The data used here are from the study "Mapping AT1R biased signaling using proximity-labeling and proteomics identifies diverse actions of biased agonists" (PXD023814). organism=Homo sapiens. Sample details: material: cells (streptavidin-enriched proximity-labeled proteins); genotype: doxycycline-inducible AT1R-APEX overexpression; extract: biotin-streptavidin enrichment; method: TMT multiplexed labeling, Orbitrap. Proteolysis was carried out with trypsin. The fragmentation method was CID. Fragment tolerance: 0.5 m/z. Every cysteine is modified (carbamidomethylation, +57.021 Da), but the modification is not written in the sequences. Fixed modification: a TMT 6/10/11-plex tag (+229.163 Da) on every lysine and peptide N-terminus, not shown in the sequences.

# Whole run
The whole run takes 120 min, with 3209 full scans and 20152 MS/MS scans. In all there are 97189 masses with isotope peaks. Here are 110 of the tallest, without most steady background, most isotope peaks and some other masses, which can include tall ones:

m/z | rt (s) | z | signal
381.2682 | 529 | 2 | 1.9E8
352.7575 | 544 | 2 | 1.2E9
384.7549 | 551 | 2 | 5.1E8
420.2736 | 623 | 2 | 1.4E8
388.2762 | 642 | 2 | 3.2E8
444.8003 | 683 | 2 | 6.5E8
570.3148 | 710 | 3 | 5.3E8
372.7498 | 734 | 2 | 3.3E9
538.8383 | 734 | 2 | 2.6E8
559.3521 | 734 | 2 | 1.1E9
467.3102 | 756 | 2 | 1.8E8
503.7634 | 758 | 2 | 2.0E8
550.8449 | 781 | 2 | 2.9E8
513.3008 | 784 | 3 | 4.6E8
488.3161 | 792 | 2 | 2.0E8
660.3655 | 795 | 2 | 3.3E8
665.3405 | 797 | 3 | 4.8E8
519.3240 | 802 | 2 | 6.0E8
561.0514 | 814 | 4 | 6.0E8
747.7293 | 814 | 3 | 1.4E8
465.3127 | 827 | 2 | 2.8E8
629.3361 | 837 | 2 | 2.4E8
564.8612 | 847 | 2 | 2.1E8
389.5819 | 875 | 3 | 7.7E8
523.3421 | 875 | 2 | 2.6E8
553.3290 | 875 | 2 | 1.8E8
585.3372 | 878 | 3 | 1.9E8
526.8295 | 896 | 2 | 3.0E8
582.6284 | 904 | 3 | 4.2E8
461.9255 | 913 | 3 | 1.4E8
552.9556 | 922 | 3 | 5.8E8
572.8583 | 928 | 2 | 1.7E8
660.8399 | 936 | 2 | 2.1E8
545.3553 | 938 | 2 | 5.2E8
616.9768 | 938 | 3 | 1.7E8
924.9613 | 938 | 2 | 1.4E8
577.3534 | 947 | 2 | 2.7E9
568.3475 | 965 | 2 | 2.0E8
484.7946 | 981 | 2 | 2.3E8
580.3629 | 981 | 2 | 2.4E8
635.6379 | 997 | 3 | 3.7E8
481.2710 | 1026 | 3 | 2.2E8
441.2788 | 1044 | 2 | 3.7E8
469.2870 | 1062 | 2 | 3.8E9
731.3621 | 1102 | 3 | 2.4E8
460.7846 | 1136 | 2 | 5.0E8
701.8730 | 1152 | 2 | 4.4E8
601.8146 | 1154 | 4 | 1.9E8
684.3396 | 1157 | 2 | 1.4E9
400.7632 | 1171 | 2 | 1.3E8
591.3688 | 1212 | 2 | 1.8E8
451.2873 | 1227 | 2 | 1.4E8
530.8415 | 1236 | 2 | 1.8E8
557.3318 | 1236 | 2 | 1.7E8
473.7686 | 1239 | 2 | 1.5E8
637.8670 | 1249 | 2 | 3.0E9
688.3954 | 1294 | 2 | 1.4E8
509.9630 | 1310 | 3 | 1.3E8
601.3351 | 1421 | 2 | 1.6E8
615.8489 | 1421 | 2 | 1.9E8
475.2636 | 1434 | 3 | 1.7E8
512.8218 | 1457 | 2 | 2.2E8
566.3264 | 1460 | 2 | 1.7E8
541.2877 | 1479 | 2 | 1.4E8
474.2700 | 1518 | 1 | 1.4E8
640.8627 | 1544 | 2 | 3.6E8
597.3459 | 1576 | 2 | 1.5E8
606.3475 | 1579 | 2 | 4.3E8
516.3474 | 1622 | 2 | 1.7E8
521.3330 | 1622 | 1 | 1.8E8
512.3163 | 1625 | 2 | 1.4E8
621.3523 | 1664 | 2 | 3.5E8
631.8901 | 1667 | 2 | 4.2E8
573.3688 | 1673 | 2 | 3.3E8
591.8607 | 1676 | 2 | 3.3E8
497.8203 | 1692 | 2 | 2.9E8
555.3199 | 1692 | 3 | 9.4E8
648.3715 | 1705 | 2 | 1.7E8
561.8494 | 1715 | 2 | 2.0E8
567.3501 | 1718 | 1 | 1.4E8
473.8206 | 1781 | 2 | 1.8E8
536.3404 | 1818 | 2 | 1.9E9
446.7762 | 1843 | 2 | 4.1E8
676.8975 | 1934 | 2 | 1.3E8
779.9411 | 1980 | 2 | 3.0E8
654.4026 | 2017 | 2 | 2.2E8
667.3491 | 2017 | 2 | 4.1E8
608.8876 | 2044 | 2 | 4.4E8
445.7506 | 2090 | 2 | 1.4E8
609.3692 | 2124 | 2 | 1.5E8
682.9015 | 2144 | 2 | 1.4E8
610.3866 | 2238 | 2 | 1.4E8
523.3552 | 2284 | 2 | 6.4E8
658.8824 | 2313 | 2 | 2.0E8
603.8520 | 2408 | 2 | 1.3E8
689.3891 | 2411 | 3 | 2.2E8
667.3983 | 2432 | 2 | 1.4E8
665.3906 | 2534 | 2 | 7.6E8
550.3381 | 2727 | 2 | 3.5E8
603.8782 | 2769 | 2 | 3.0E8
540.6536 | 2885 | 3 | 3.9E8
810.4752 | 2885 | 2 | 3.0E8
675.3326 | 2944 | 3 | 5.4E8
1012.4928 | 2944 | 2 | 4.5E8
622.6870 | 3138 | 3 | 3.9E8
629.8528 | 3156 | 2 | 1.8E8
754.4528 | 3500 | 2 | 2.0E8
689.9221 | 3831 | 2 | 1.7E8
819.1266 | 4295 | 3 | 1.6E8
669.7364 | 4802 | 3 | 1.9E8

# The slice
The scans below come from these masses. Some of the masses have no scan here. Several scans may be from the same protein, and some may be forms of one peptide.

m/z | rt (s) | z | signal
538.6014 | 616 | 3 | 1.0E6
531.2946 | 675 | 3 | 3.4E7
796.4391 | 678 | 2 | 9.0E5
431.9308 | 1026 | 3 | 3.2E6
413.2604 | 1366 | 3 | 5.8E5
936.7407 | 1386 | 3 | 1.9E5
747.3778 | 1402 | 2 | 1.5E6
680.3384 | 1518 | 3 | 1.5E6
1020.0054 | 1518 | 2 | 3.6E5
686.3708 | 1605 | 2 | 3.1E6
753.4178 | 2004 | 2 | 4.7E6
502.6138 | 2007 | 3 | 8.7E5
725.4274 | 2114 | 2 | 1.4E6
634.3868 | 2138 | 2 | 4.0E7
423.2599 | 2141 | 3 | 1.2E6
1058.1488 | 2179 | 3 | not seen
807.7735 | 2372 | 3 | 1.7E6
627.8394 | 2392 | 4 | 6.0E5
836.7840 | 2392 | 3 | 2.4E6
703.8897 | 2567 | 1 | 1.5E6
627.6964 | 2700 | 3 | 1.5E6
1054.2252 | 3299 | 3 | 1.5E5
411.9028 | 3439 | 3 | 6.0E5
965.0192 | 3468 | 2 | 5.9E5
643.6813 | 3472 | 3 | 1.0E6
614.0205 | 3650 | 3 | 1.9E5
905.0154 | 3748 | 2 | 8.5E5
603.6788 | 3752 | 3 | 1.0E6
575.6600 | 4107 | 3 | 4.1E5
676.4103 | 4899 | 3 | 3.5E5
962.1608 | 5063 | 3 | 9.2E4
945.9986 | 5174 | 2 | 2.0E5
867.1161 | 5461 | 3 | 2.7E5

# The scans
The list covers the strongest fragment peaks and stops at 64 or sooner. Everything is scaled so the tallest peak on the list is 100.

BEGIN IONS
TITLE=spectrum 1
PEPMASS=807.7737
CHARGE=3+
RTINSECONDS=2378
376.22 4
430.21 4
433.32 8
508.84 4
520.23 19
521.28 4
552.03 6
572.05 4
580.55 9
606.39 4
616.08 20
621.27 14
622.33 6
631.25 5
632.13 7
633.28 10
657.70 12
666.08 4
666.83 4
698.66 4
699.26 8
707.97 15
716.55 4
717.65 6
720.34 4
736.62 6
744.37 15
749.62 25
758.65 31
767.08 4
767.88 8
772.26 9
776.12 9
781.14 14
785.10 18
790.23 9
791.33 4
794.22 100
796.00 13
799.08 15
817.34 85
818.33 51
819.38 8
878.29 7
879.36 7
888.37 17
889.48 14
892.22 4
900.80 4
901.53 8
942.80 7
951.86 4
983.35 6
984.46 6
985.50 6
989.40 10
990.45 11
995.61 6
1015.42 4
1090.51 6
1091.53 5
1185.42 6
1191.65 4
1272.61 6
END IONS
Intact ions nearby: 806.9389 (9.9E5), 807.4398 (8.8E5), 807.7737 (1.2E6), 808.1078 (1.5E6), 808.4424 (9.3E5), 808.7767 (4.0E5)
Possible peptides:
* YLDSGIHSGATTTAPSLSGK | confident, 99%
Labelled peaks:
- 794.22: b14-H2O(2+) or b14-NH3(2+)
- 817.34: y6
- 818.33: y6 13C
- 616.08: b10(2+)
- 520.23: y3
- 888.37: y7
- 707.97: b12-H2O(2+)
- 621.27: b3
- 657.70: b11-H2O(2+) or b11-NH3(2+)
- 633.28: y4
- 989.40: y8
- 772.26: y14(2+)
- 433.32: y2
- 878.29: b6
- 622.33: b3 13C
- 1090.51: y9
- 1091.53: y9 13C
- 1191.65: y10
- 521.28: y3 13C
- 720.34: y5
- 1015.42: b7
- 376.22: y1
- 900.80: y17(2+)

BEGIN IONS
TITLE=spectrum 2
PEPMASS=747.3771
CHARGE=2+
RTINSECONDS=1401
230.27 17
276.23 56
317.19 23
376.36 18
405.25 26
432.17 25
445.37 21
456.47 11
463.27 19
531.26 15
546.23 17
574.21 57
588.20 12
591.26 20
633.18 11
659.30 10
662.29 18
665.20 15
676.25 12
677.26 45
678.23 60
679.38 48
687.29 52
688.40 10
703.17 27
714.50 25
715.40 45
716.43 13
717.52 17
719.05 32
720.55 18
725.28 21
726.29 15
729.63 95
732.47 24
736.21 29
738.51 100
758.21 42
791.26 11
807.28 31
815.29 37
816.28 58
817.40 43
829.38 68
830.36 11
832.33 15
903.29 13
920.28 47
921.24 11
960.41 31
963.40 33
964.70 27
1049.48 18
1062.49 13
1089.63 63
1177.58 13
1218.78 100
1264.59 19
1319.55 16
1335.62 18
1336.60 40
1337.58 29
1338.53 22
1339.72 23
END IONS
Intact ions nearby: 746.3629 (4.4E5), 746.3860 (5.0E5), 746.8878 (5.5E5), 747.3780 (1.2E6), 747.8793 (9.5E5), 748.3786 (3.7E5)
Possible peptides:
* SQELAAMEETR | confident, 99%
Labelled peaks:
- 738.51: parent-H2O(2+)
- 829.38: b6
- 574.21: b3
- 276.23: y2
- 687.29: b4
- 920.28: y8
- 758.21: b5
- 807.28: y7
- 960.41: b7
- 736.21: y6
- 405.25: y3
- 317.19: b1
- 1049.48: y9
- 546.23: a3
- 1319.55: b10
- 665.20: y5
- 1177.58: y10
- 830.36: b6 13C
- 921.24: y8 13C
- 659.30: a4
- 688.40: b4 13C

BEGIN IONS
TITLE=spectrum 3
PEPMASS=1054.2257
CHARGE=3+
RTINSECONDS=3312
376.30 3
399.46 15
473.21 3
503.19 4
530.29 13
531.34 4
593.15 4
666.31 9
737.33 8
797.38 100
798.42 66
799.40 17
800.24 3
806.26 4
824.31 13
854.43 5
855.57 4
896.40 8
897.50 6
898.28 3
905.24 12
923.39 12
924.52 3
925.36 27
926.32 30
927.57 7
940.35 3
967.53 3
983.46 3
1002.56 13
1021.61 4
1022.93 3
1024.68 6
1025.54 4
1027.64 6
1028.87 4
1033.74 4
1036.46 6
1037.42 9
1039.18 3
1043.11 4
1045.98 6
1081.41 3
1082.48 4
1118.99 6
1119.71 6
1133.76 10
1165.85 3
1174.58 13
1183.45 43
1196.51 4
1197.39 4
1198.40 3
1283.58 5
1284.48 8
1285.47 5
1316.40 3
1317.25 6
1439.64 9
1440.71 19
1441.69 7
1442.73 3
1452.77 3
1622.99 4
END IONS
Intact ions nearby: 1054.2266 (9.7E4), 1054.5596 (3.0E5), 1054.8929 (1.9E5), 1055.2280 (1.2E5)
Possible peptides:
* SYLSSSAPSSSPAGLDGSQQGAVPGLGPK | confident, 99%
Labelled peaks:
- 797.38: y6
- 798.42: y6 13C
- 925.36: b7
- 399.46: y6(2+)
- 530.29: y3
- 896.40: y7
- 1284.48: y26(2+)
- 1024.68: y9
- 1283.58: b11
- 854.43: b6
- 531.34: y3 13C
- 593.15: b3
- 1196.51: b10
- 1025.54: y9 13C
- 473.21: y2
- 967.53: y8
- 376.30: y1

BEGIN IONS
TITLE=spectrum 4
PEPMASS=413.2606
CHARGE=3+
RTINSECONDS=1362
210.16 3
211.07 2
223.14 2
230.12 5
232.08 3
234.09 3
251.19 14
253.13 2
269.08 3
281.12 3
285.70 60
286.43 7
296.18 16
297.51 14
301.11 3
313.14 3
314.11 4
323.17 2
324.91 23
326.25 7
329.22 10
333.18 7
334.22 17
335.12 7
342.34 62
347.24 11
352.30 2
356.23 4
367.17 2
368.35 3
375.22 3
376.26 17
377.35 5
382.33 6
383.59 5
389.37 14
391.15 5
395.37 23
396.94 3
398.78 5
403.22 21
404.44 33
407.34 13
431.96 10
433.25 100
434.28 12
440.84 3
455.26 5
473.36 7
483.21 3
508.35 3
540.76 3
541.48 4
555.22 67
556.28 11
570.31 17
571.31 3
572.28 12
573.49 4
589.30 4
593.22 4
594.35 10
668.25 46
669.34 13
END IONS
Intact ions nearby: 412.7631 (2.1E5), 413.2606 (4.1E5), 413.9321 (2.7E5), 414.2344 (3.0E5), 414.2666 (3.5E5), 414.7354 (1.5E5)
Possible peptides:
* VPELHGK | likely, 75%
Labelled peaks:
- 433.25: y2
- 555.22: b3
- 342.34: y4(2+)
- 285.70: y3(2+)
- 668.25: b4
- 403.22: b5(2+)
- 570.31: y3
- 376.26: y1
- 669.34: b4 13C
- 434.28: y2 13C
- 556.28: b3 13C
- 431.96: b6(2+)
- 329.22: b1
- 455.26: y6(2+)
- 377.35: y1 13C
- 571.31: y3 13C

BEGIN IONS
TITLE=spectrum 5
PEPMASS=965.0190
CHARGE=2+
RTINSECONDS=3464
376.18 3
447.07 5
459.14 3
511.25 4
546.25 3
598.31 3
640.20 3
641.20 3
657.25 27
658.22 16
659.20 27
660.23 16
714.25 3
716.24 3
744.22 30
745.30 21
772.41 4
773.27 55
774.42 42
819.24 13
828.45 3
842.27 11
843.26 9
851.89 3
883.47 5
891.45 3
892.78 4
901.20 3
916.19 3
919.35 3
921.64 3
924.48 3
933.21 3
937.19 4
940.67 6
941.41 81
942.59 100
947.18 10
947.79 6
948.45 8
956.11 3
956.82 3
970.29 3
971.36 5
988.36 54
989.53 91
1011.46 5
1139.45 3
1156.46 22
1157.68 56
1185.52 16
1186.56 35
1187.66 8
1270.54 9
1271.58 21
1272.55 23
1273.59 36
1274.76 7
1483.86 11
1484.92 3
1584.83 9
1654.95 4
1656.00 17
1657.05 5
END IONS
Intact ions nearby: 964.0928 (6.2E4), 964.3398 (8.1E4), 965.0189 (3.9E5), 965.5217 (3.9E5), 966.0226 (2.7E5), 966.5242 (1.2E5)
Possible peptides:
* TQSLNPAPFSPLTAQQ | confident, 99%
Labelled peaks:
- 941.41: b7
- 773.27: b5
- 988.36: y9
- 744.22: y7
- 657.25: y6
- 659.20: b4
- 1272.55: b10
- 1156.46: y11
- 1185.52: b9
- 842.27: a6
- 1270.54: y12
- 971.36: y9-NH3
- 447.07: y4
- 546.25: b3
- 956.11: parent-H2O(2+)
- 640.20: y6-NH3
- 459.14: b2
- 891.45: y8
- 924.48: b7-NH3
- 970.29: y9-H2O
- 1139.45: y11-NH3

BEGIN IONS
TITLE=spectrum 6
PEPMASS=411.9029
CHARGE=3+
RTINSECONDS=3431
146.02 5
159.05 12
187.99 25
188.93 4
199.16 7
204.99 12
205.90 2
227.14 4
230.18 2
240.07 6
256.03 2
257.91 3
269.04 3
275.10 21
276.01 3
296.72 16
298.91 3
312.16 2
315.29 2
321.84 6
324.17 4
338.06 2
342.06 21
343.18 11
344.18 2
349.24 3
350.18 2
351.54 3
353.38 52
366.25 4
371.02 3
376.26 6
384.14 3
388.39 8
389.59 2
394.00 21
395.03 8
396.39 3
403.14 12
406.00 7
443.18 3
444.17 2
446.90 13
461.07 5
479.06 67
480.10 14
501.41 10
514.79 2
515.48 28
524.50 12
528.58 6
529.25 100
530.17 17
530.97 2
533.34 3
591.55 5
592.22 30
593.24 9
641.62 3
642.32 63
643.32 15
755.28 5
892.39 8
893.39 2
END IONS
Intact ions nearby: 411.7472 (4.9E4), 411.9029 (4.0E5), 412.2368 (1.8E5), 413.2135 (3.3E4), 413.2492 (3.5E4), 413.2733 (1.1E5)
Possible peptides:
* LADIIHHW | confident, 99%
Labelled peaks:
- 529.25: b3
- 479.06: y3
- 642.32: b4
- 353.38: y5(2+)
- 592.22: y4
- 515.48: b7(2+)
- 342.06: y2
- 530.17: b3 13C
- 296.72: y4(2+)
- 643.32: b4 13C
- 480.10: y3 13C
- 446.90: b6(2+)
- 204.99: y1
- 159.05: immonium W
- 593.24: y4 13C
- 892.39: b6
- 240.07: y3(2+)
- 893.39: b6 13C

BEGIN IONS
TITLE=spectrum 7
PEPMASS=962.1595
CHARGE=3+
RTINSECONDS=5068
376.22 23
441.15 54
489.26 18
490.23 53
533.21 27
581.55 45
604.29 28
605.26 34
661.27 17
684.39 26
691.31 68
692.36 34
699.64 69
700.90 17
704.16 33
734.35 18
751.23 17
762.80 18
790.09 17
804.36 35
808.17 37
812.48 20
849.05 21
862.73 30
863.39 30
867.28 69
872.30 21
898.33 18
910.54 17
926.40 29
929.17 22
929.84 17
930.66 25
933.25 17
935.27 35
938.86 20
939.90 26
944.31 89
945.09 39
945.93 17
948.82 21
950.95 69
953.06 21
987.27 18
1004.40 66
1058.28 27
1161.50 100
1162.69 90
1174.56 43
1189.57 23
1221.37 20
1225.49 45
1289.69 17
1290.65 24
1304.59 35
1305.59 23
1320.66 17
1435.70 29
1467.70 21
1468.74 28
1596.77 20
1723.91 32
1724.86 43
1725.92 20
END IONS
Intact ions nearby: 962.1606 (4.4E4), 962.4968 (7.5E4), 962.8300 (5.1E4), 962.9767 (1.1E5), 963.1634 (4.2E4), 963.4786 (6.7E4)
Possible peptides:
* LDLITSDMADYQQPLM(+15.99)IGTGTVTR | probable, 90%
Labelled peaks:
- 1161.50: y11
- 1162.69: y11 13C
- 691.31: y7
- 581.55: y11(2+)
- 804.36: y8
- 1304.59: b10
- 692.36: y7 13C
- 1723.91: b13
- 862.73: b13(2+)
- 533.21: y5
- 684.39: b4
- 1305.59: b10 13C
- 1189.57: b9
- 1467.70: b11
- 734.35: b11(2+)
- 1289.69: y12

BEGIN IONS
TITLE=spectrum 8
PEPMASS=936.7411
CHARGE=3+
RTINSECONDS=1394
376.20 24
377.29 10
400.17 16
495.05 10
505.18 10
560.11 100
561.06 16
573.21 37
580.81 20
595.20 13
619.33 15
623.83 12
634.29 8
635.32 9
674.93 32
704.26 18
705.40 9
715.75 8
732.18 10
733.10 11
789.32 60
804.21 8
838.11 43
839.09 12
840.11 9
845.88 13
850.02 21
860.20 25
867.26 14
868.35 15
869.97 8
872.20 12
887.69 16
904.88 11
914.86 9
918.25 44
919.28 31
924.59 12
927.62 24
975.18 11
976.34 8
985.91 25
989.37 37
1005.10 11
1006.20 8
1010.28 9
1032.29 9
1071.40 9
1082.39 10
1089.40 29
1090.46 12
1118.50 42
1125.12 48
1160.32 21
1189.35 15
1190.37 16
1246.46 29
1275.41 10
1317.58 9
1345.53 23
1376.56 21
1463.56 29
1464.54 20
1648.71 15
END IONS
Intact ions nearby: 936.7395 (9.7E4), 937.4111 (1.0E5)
Possible peptides:
* PMDTDAEEAGVSTDAGGHYDCPQR | confident, 99%
Labelled peaks:
- 560.11: y4
- 789.32: b5
- 1125.12: b20(2+)
- 838.11: y6
- 1118.50: b8 or y21(2+)
- 573.21: b3
- 989.37: b7
- 674.93: y5
- 1463.56: y13
- 1089.40: y9
- 1246.46: b10
- 985.91: b18(2+)
- 860.20: b6 or b15(2+)
- 1345.53: b11
- 1376.56: y12
- 1160.32: y10
- 580.81: y10(2+)
- 1464.54: y13 13C
- 561.06: y4 13C
- 400.17: y3
- 1189.35: b9
- 1648.71: b14
- 845.88: y16(2+)
- 839.09: y6 13C
- 1090.46: y9 13C
- 975.18: y18(2+) or y7
- 1275.41: y11
- 732.18: y13(2+)
- 1032.29: y8
- 1317.58: b23(2+) or a11
- 1010.28: y19(2+)
- 1071.40: y9-H2O

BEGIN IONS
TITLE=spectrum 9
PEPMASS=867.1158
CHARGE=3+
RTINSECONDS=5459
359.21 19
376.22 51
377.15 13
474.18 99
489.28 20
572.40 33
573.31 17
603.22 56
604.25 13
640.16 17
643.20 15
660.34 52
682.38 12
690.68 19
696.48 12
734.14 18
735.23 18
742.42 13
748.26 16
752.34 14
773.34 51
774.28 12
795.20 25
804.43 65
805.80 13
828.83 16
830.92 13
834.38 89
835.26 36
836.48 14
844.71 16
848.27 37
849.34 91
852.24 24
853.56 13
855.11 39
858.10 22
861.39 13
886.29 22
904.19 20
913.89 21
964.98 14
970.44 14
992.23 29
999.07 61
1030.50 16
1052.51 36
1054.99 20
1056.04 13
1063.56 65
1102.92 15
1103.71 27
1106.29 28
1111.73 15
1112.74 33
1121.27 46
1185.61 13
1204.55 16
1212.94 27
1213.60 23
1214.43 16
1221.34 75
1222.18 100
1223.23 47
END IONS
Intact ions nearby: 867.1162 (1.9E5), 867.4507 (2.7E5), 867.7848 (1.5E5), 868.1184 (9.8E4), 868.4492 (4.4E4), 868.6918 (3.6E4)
Possible peptides: unidentified

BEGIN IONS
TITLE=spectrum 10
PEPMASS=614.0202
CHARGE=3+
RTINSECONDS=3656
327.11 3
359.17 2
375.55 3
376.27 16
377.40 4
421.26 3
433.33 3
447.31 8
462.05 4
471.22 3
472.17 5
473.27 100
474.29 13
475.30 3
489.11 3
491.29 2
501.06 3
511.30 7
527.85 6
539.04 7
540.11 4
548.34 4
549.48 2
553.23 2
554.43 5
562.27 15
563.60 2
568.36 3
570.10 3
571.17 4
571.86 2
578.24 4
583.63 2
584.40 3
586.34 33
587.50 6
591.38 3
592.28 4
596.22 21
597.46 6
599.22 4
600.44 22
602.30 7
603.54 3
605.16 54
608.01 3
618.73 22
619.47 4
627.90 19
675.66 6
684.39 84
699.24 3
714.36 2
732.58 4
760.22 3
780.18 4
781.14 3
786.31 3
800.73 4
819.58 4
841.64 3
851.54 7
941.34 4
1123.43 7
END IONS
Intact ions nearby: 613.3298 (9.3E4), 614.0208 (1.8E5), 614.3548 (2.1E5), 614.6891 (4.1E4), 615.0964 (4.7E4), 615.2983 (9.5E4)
Possible peptides:
* ASSESSYLSILPK | confident, 99%
Labelled peaks:
- 473.27: y2
- 684.39: b11(2+)
- 586.34: y3
- 618.73: y9(2+) or b10-H2O(2+)
- 627.90: b10(2+)
- 376.27: y1
- 562.27: b9-H2O(2+)
- 474.29: y2 13C
- 447.31: a3
- 587.50: y3 13C
- 941.34: b7
- 377.40: y1 13C

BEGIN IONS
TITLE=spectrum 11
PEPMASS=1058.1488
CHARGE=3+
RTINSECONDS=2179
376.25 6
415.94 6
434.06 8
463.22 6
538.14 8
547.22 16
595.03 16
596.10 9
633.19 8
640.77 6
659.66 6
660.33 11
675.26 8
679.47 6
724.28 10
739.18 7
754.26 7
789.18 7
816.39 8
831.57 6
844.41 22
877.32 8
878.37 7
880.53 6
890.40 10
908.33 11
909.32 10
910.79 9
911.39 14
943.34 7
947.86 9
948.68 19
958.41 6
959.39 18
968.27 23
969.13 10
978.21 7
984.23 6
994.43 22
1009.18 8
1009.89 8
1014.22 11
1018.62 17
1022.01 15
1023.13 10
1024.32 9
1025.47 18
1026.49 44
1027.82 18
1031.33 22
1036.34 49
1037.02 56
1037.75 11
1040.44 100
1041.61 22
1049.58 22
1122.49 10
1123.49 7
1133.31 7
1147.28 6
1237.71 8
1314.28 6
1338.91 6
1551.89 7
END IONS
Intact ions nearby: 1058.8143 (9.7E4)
Possible peptides:
* QKDEDDEEEEDDDVDTM(+15.99)LIMQR | confident, 98%
Labelled peaks:
- 968.27: b12(2+)
- 959.39: b12-H2O(2+) or b4
- 547.22: y4
- 911.39: b11(2+)
- 660.33: y5
- 908.33: y7
- 1122.49: y9
- 724.28: b8(2+)
- 890.40: y7-H2O
- 434.06: y3
- 1123.49: y9 13C
- 415.94: b3(2+)
- 659.66: b7(2+)

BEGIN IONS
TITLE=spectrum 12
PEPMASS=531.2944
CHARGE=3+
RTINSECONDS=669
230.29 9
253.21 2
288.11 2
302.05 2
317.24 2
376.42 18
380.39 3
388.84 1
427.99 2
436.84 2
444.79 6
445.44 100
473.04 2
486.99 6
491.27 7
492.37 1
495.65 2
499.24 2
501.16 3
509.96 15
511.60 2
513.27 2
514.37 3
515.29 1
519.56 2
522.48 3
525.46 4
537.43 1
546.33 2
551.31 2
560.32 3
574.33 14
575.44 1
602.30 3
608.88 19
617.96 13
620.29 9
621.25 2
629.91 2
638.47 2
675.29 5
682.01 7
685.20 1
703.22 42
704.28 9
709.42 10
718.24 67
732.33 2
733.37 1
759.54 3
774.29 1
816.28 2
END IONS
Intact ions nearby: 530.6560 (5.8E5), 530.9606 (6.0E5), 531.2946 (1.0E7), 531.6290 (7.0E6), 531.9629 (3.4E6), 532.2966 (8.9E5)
Possible peptides:
* SQEELREDK | confident, 99%
Labelled peaks:
- 445.44: y5(2+)
- 703.22: b4
- 608.88: b8(2+)
- 376.42: y1
- 509.96: y6(2+)
- 574.33: b3 or y7(2+)
- 620.29: y3
- 704.28: b4 13C
- 491.27: y2
- 486.99: b6(2+)
- 525.46: parent-H2O(3+)
- 602.30: y3-H2O
- 546.33: a3
- 816.28: b5
- 621.25: y3 13C
- 492.37: y2 13C

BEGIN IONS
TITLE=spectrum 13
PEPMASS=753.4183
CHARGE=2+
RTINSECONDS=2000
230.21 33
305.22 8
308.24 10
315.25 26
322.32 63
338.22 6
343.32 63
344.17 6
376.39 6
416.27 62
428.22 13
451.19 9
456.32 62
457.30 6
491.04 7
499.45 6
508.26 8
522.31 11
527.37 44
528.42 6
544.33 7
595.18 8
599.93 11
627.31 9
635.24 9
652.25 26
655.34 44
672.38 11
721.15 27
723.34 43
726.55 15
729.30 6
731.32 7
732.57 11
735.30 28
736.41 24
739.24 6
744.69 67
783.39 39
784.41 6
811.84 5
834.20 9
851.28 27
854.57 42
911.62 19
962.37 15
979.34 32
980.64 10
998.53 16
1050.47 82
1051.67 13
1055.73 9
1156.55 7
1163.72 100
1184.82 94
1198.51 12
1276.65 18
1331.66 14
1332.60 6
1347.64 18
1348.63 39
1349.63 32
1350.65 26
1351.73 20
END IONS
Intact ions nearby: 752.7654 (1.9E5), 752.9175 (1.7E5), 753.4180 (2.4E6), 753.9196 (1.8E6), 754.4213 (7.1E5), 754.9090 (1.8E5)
Possible peptides:
* LLAQQAGSGEFR | confident, 99%
Labelled peaks:
- 1163.72: y11
- 1184.82: b10
- 1050.47: y10
- 744.69: parent-H2O(2+)
- 322.32: y2
- 343.32: b1
- 456.32: b2
- 655.34: b4
- 527.37: b3
- 723.34: y7
- 854.57: b6
- 783.39: b5
- 979.34: y9
- 851.28: y8
- 652.25: y6
- 315.25: a1
- 911.62: b7
- 998.53: b8
- 962.37: y9-NH3
- 1331.66: b11
- 428.22: a2
- 980.64: b8-H2O
- 451.19: y3
- 1055.73: b9
- 635.24: y6-NH3
- 627.31: a4
- 595.18: y5
- 305.22: y2-NH3
- 508.26: y4
- 1156.55: a10
- 528.42: b3 13C
- 784.41: b5 13C
- 457.30: b2 13C
- 1332.60: b11 13C
- 499.45: a3

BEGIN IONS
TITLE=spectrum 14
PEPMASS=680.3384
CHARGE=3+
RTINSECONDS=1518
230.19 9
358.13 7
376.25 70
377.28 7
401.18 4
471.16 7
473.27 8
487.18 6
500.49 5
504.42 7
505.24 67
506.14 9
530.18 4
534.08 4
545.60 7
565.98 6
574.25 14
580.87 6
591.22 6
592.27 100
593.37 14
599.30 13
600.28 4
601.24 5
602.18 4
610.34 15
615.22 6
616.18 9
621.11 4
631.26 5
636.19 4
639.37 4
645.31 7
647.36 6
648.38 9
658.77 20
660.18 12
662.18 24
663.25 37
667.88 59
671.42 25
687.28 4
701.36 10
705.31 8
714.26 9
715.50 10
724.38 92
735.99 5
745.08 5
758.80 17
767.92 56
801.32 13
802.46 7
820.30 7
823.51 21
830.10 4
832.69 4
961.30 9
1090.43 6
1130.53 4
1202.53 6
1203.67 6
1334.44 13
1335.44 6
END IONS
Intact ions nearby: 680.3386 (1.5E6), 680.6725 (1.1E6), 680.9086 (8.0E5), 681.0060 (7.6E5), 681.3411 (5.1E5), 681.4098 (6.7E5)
Possible peptides:
* QLQDSCEEDLSEK | confident, 99%
Labelled peaks:
- 592.27: y3
- 724.38: b10(2+)
- 376.25: y1
- 505.24: y2
- 667.88: b9(2+)
- 767.92: b11(2+)
- 663.25: y9(2+)
- 823.51: b12-H2O(2+)
- 658.77: b9-H2O(2+)
- 758.80: b11-H2O(2+)
- 610.34: b8(2+)
- 574.25: y3-H2O
- 593.37: y3 13C
- 599.30: b3
- 801.32: b5
- 1334.44: b9
- 715.50: b10-H2O(2+)
- 506.14: y2 13C
- 714.26: b4
- 961.30: b6
- 705.31: y4
- 377.28: y1 13C
- 545.60: b7(2+)
- 820.30: y5
- 471.16: b2
- 358.13: b1
- 1335.44: b9 13C
- 1090.43: b7
- 487.18: y2-H2O
- 601.24: b8-H2O(2+)
- 600.28: b3 13C
- 687.28: y4-H2O

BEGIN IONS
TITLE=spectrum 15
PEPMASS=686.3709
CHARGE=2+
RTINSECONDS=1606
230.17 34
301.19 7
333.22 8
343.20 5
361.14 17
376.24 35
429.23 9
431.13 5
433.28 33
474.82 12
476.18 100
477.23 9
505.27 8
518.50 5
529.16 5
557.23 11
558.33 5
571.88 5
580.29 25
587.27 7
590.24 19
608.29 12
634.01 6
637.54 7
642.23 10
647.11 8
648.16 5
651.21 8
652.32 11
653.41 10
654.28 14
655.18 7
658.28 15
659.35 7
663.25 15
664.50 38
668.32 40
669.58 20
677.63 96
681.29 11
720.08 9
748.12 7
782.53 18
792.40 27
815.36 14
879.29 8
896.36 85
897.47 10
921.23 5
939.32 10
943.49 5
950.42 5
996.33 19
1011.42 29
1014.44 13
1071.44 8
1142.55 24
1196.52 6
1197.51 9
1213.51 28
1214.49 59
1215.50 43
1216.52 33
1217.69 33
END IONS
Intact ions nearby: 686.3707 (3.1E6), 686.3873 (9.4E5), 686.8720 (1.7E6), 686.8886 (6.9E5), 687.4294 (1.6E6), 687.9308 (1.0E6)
Possible peptides:
* MDNTTFGK | confident, 99%
Labelled peaks:
- 476.18: b2
- 677.63: parent-H2O(2+)
- 896.36: y6
- 376.24: y1
- 433.28: y2
- 1011.42: y7
- 792.40: b5
- 580.29: y3
- 996.33: b7
- 590.24: b3
- 782.53: y5
- 361.14: b1
- 681.29: y4
- 897.47: y6 13C
- 939.32: b6
- 477.23: b2 13C
- 333.22: a1

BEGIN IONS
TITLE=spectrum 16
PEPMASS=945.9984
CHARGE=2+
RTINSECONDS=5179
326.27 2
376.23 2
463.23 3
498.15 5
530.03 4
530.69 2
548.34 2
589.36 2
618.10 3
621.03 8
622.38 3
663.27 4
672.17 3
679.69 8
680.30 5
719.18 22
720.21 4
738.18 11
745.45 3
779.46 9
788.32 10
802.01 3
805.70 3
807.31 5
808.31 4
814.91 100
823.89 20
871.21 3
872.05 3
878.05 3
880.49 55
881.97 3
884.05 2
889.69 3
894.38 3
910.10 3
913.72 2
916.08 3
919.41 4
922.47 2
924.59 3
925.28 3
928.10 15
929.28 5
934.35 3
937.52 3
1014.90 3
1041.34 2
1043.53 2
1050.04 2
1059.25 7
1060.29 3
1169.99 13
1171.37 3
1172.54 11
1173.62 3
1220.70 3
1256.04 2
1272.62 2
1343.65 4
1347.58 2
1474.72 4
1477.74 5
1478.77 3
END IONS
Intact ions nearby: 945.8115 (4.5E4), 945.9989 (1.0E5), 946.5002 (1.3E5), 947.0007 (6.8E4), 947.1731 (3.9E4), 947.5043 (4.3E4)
Possible peptides:
* DCLTPLNQTAMTALL | probable, 90%
Labelled peaks:
- 719.18: b4
- 1172.54: y11
- 788.32: a5
- 1474.72: b11
- 1343.65: b10
- 1173.62: y11 13C
- 618.10: b3
- 1171.37: b8
- 1272.62: b9
- 1043.53: b7
- 548.34: y5

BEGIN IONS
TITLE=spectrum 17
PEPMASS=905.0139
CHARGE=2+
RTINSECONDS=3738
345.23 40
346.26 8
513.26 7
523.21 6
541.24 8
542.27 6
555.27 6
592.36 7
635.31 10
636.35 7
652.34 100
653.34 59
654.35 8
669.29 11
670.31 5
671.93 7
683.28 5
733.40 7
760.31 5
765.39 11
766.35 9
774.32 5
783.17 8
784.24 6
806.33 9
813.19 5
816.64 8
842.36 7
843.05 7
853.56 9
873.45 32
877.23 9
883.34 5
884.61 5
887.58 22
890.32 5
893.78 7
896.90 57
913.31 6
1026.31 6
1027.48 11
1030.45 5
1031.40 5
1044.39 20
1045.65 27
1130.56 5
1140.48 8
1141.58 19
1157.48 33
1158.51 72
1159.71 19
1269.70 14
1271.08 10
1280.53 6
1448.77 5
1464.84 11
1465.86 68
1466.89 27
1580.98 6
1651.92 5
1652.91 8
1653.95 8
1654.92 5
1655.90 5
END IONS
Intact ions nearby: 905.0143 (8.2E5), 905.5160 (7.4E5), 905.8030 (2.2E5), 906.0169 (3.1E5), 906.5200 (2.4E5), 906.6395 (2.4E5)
Possible peptides:
* DPVQNNFIPPIVAR | confident, 99%
Labelled peaks:
- 652.34: y6
- 896.90: parent-NH3(2+)
- 345.23: y3 or b1
- 1157.48: b8
- 1044.39: b7
- 1464.84: y13 or b11
- 765.39: y7 or b5-H2O
- 669.29: b4
- 1027.48: b7-NH3
- 635.31: y6-NH3 or y11(2+)
- 541.24: b3
- 783.17: b5
- 513.26: a3
- 523.21: b3-H2O
- 555.27: y5
- 670.31: b4 13C

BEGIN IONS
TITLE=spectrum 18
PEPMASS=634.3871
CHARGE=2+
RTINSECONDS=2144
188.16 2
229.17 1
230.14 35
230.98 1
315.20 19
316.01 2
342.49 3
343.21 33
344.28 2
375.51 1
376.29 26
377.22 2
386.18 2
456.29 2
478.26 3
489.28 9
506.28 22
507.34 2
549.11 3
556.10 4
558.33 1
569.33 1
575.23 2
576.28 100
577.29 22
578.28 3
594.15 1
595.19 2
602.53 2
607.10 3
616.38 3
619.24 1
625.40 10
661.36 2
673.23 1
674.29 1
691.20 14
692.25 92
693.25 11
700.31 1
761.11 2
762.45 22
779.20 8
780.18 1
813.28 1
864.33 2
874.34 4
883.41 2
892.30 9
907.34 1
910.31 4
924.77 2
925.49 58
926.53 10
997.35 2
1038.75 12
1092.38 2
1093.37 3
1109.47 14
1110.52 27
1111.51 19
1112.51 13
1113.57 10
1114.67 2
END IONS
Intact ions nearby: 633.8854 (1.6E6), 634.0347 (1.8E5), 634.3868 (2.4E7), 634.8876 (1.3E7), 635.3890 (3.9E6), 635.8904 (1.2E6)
Possible peptides:
* IYADSLK | confident, 99%
Labelled peaks:
- 576.28: y3
- 692.25: b4
- 925.49: y6
- 343.21: b1
- 376.29: y1
- 762.45: y5
- 506.28: b2
- 315.20: a1
- 691.20: y4
- 693.25: b4 13C
- 625.40: parent-H2O(2+)
- 926.53: y6 13C
- 892.30: b6
- 489.28: y2
- 779.20: b5
- 874.34: b6-H2O
- 478.26: a2
- 549.11: a3
- 377.22: y1 13C
- 507.34: b2 13C
- 780.18: b5 13C

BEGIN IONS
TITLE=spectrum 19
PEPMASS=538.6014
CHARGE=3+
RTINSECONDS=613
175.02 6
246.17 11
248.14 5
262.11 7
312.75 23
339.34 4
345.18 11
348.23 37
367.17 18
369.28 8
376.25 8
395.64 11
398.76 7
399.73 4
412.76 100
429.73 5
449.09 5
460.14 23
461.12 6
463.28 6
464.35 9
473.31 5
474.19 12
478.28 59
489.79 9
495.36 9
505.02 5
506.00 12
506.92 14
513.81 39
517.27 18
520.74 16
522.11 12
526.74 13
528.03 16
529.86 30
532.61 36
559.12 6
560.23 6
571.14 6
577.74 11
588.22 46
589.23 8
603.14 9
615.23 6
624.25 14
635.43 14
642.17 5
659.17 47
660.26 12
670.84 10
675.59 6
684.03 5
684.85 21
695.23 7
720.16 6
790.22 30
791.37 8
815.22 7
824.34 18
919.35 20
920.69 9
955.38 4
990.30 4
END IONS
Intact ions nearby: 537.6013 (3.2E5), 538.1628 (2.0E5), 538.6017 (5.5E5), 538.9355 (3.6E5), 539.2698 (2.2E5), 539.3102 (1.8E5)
Possible peptides:
* HQEAEMAQN(+0.98)AVR | confident, 98%
Labelled peaks:
- 412.76: b5(2+)
- 478.28: b6(2+)
- 659.17: y6
- 588.22: y5
- 513.81: b7(2+)
- 348.23: b4(2+)
- 532.61: parent-H2O(3+)
- 790.22: y7
- 312.75: b3(2+)
- 460.14: y4
- 919.35: y8
- 367.17: b1
- 824.34: b5
- 624.25: b3 or y11(2+)
- 635.43: b9(2+)
- 660.26: y6 13C
- 345.18: y3
- 577.74: b8(2+)
- 395.64: y7(2+)
- 670.84: b10(2+)
- 791.37: y7 13C
- 589.23: y5 13C
- 695.23: b4
- 615.23: y11-H2O(2+)
- 175.02: y1
- 571.14: y5-NH3
- 461.12: y4 13C
- 248.14: b2(2+)
- 990.30: y9
- 955.38: b6

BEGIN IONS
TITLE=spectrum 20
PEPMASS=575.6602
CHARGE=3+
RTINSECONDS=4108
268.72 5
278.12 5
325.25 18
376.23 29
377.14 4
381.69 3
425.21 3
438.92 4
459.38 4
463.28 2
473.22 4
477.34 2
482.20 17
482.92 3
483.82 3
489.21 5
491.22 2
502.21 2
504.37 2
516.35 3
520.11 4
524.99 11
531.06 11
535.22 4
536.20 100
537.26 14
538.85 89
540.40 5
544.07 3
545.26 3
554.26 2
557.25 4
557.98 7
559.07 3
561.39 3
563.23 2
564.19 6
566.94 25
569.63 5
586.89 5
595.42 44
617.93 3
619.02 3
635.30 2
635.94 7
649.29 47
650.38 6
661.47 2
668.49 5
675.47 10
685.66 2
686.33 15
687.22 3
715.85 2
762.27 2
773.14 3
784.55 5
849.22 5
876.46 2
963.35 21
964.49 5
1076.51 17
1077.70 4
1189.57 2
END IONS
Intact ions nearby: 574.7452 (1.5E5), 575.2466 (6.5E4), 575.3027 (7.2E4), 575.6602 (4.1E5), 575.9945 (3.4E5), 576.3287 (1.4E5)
Possible peptides:
* EDLVYNIICK | confident, 99%
Labelled peaks:
- 536.20: y2
- 538.85: b7(2+)
- 649.29: y3
- 595.42: b8(2+)
- 376.23: y1
- 963.35: b6
- 325.25: y3(2+)
- 1076.51: b7
- 482.20: b6(2+)
- 686.33: b4
- 537.26: y2 13C
- 675.47: b9(2+)
- 650.38: y3 13C
- 964.49: b6 13C
- 438.92: y5(2+)
- 377.14: y1 13C
- 1077.70: b7 13C
- 473.22: b6-H2O(2+)
- 425.21: b5(2+)
- 381.69: y4(2+)
- 687.22: b4 13C
- 1189.57: b8
- 876.46: y5

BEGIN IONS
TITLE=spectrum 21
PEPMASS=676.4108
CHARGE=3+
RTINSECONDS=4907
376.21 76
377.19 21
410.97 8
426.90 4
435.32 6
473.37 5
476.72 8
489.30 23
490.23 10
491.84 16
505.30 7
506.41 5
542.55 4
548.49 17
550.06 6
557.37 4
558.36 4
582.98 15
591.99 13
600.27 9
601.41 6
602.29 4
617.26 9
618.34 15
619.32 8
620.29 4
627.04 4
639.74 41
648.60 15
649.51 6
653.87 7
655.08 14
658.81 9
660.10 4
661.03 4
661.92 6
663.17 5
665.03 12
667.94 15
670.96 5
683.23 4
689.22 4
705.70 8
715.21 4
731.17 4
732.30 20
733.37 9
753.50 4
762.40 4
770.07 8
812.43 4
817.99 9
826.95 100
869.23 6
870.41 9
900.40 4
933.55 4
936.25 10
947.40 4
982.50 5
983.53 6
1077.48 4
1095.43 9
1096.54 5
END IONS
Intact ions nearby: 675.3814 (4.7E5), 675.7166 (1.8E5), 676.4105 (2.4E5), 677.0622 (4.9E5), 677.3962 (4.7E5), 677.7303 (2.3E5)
Possible peptides:
* EIQPTAILSLDQIK | confident, 99%
Labelled peaks:
- 826.95: b13(2+)
- 376.21: y1
- 639.74: b10-H2O(2+)
- 489.30: y2
- 377.19: y1 13C
- 732.30: y4
- 548.49: b8(2+)
- 491.84: b7(2+)
- 582.98: b9-H2O(2+)
- 648.60: b10(2+)
- 591.99: b9(2+)
- 490.23: y2 13C
- 617.26: y3
- 1095.43: b8
- 733.37: y4 13C
- 600.27: b3
- 770.07: b12(2+)
- 982.50: b7
- 1096.54: b8 13C

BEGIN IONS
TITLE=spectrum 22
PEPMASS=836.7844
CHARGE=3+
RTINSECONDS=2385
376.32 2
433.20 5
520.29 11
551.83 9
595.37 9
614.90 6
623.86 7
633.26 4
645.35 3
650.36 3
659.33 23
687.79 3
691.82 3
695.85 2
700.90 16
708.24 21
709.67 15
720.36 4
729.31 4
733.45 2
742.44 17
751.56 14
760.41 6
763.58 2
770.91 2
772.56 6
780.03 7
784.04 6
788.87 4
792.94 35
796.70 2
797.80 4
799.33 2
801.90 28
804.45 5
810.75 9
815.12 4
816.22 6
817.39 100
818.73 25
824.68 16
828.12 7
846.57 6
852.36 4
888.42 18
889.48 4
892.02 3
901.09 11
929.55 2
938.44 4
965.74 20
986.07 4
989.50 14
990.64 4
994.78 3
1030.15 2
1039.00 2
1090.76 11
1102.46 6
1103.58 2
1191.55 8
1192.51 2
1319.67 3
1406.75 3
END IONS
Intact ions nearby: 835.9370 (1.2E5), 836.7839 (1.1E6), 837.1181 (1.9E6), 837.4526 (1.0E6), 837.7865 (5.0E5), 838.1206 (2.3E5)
Relative to scan 1, the neutral mass is about 87.03 Da heavier. Shared peaks include scan 1's y4, y5, y6, y7, y8, y10, y14(2+) and y17(2+). Moved by the same mass, divided by the ion's charge: scan 1's b3 to 708.24 (b4 here), b7 to 1102.46 (b8 here), b10(2+) to 659.33 (b11(2+) here).
Possible peptides:
* SYLDSGIHSGATTTAPSLSGK | confident, 99%
Labelled peaks:
- 817.39: y6
- 801.90: b14-H2O(2+)
- 659.33: b11(2+)
- 708.24: b4
- 888.42: y7
- 700.90: b12-H2O(2+)
- 709.67: b12(2+)
- 989.50: y8
- 751.56: b13-H2O(2+)
- 520.29: y3
- 901.09: y17(2+)
- 810.75: b14(2+)
- 551.83: b8(2+)
- 595.37: b9(2+)
- 1191.55: y10
- 623.86: b10(2+)
- 772.56: y14(2+)
- 1102.46: b8
- 760.41: b13(2+)
- 846.57: b15(2+)
- 433.20: y2
- 889.48: y7 13C
- 852.36: b6
- 990.64: y8 13C
- 633.26: y4
- 720.36: y5
- 938.44: b17(2+)
- 1406.75: y13
- 1319.67: y12
- 1192.51: y10 13C
- 799.33: y6-H2O
- 1103.58: b8 13C

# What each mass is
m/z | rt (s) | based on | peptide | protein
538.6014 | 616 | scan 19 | HQEAEMAQN(+0.98)AVR | CTNNB1
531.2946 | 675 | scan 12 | SQEELREDK | AFDN
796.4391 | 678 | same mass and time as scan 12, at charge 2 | SQEELREDK | AFDN
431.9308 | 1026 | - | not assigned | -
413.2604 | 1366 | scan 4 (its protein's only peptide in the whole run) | VPELHGK (uncertain) | EMB, if the peptide is right (rests on one peptide)
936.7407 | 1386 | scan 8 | PMDTDAEEAGVSTDAGGHYDCPQR | DCBLD1
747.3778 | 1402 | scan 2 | SQELAAMEETR | PHLDB2
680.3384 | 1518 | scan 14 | QLQDSCEEDLSEK | CCDC85C
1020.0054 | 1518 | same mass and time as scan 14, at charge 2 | QLQDSCEEDLSEK | CCDC85C
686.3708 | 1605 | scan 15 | MDNTTFGK | TANC2
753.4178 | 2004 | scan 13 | LLAQQAGSGEFR | CCDC85C
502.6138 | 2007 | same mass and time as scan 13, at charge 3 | LLAQQAGSGEFR | CCDC85C
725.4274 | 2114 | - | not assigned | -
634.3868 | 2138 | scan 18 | IYADSLK | AFDN
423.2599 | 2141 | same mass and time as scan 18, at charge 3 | IYADSLK | AFDN
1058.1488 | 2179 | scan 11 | QKDEDDEEEEDDDVDTM(+15.99)LIMQR | AFDN
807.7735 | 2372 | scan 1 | YLDSGIHSGATTTAPSLSGK | CTNNB1
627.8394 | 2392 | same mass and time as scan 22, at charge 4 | SYLDSGIHSGATTTAPSLSGK | CTNNB1
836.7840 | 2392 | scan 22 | SYLDSGIHSGATTTAPSLSGK | CTNNB1
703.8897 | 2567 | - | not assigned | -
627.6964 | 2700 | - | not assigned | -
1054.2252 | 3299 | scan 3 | SYLSSSAPSSSPAGLDGSQQGAVPGLGPK | LIMD1
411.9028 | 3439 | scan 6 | LADIIHHW | AFDN
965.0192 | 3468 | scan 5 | TQSLNPAPFSPLTAQQ | AFDN
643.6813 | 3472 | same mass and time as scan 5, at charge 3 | TQSLNPAPFSPLTAQQ | AFDN
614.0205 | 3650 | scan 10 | ASSESSYLSILPK | PHLDB2
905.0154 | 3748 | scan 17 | DPVQNNFIPPIVAR | DCBLD1
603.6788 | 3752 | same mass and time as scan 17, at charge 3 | DPVQNNFIPPIVAR | DCBLD1
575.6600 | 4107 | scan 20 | EDLVYNIICK | EPHB2
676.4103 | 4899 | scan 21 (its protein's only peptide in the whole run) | EIQPTAILSLDQIK | SPRY1 (rests on one peptide)
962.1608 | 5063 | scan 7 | LDLITSDMADYQQPLM(+15.99)IGTGTVTR | DCBLD1
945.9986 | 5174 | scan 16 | DCLTPLNQTAMTALL | DCBLD1
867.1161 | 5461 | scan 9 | not assigned | -

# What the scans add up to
- Scans 1, 19 and 22: 3 peptides of Catenin beta-1 (CTNNB1, P35222). These scans cover residues 29-49 and 475-486 of its 781 residues.
- Scans 2 and 10: 2 peptides of Pleckstrin homology-like domain family B member 2 (PHLDB2, Q86SQ0). These scans cover residues 561-573 and 584-594 of its 1253 residues.
- Scans 5, 6, 11, 12 and 18: 5 peptides of Afadin (AFDN, P55196). These scans cover residues 13-20, 252-258, 1275-1283, 1446-1461 and 1575-1596 of its 1824 residues.
- Scans 7, 8, 16 and 17: 4 peptides of Discoidin, CUB and LCCL domain-containing protein 1 (DCBLD1, Q8N8Z6). These scans cover residues 377-390, 530-553, 560-583 and 701-715 of its 715 residues.
- Scans 13 and 14: 2 peptides of Coiled-coil domain-containing protein 85C (CCDC85C, A6NKD9). These scans cover residues 286-297 and 368-380 of its 419 residues.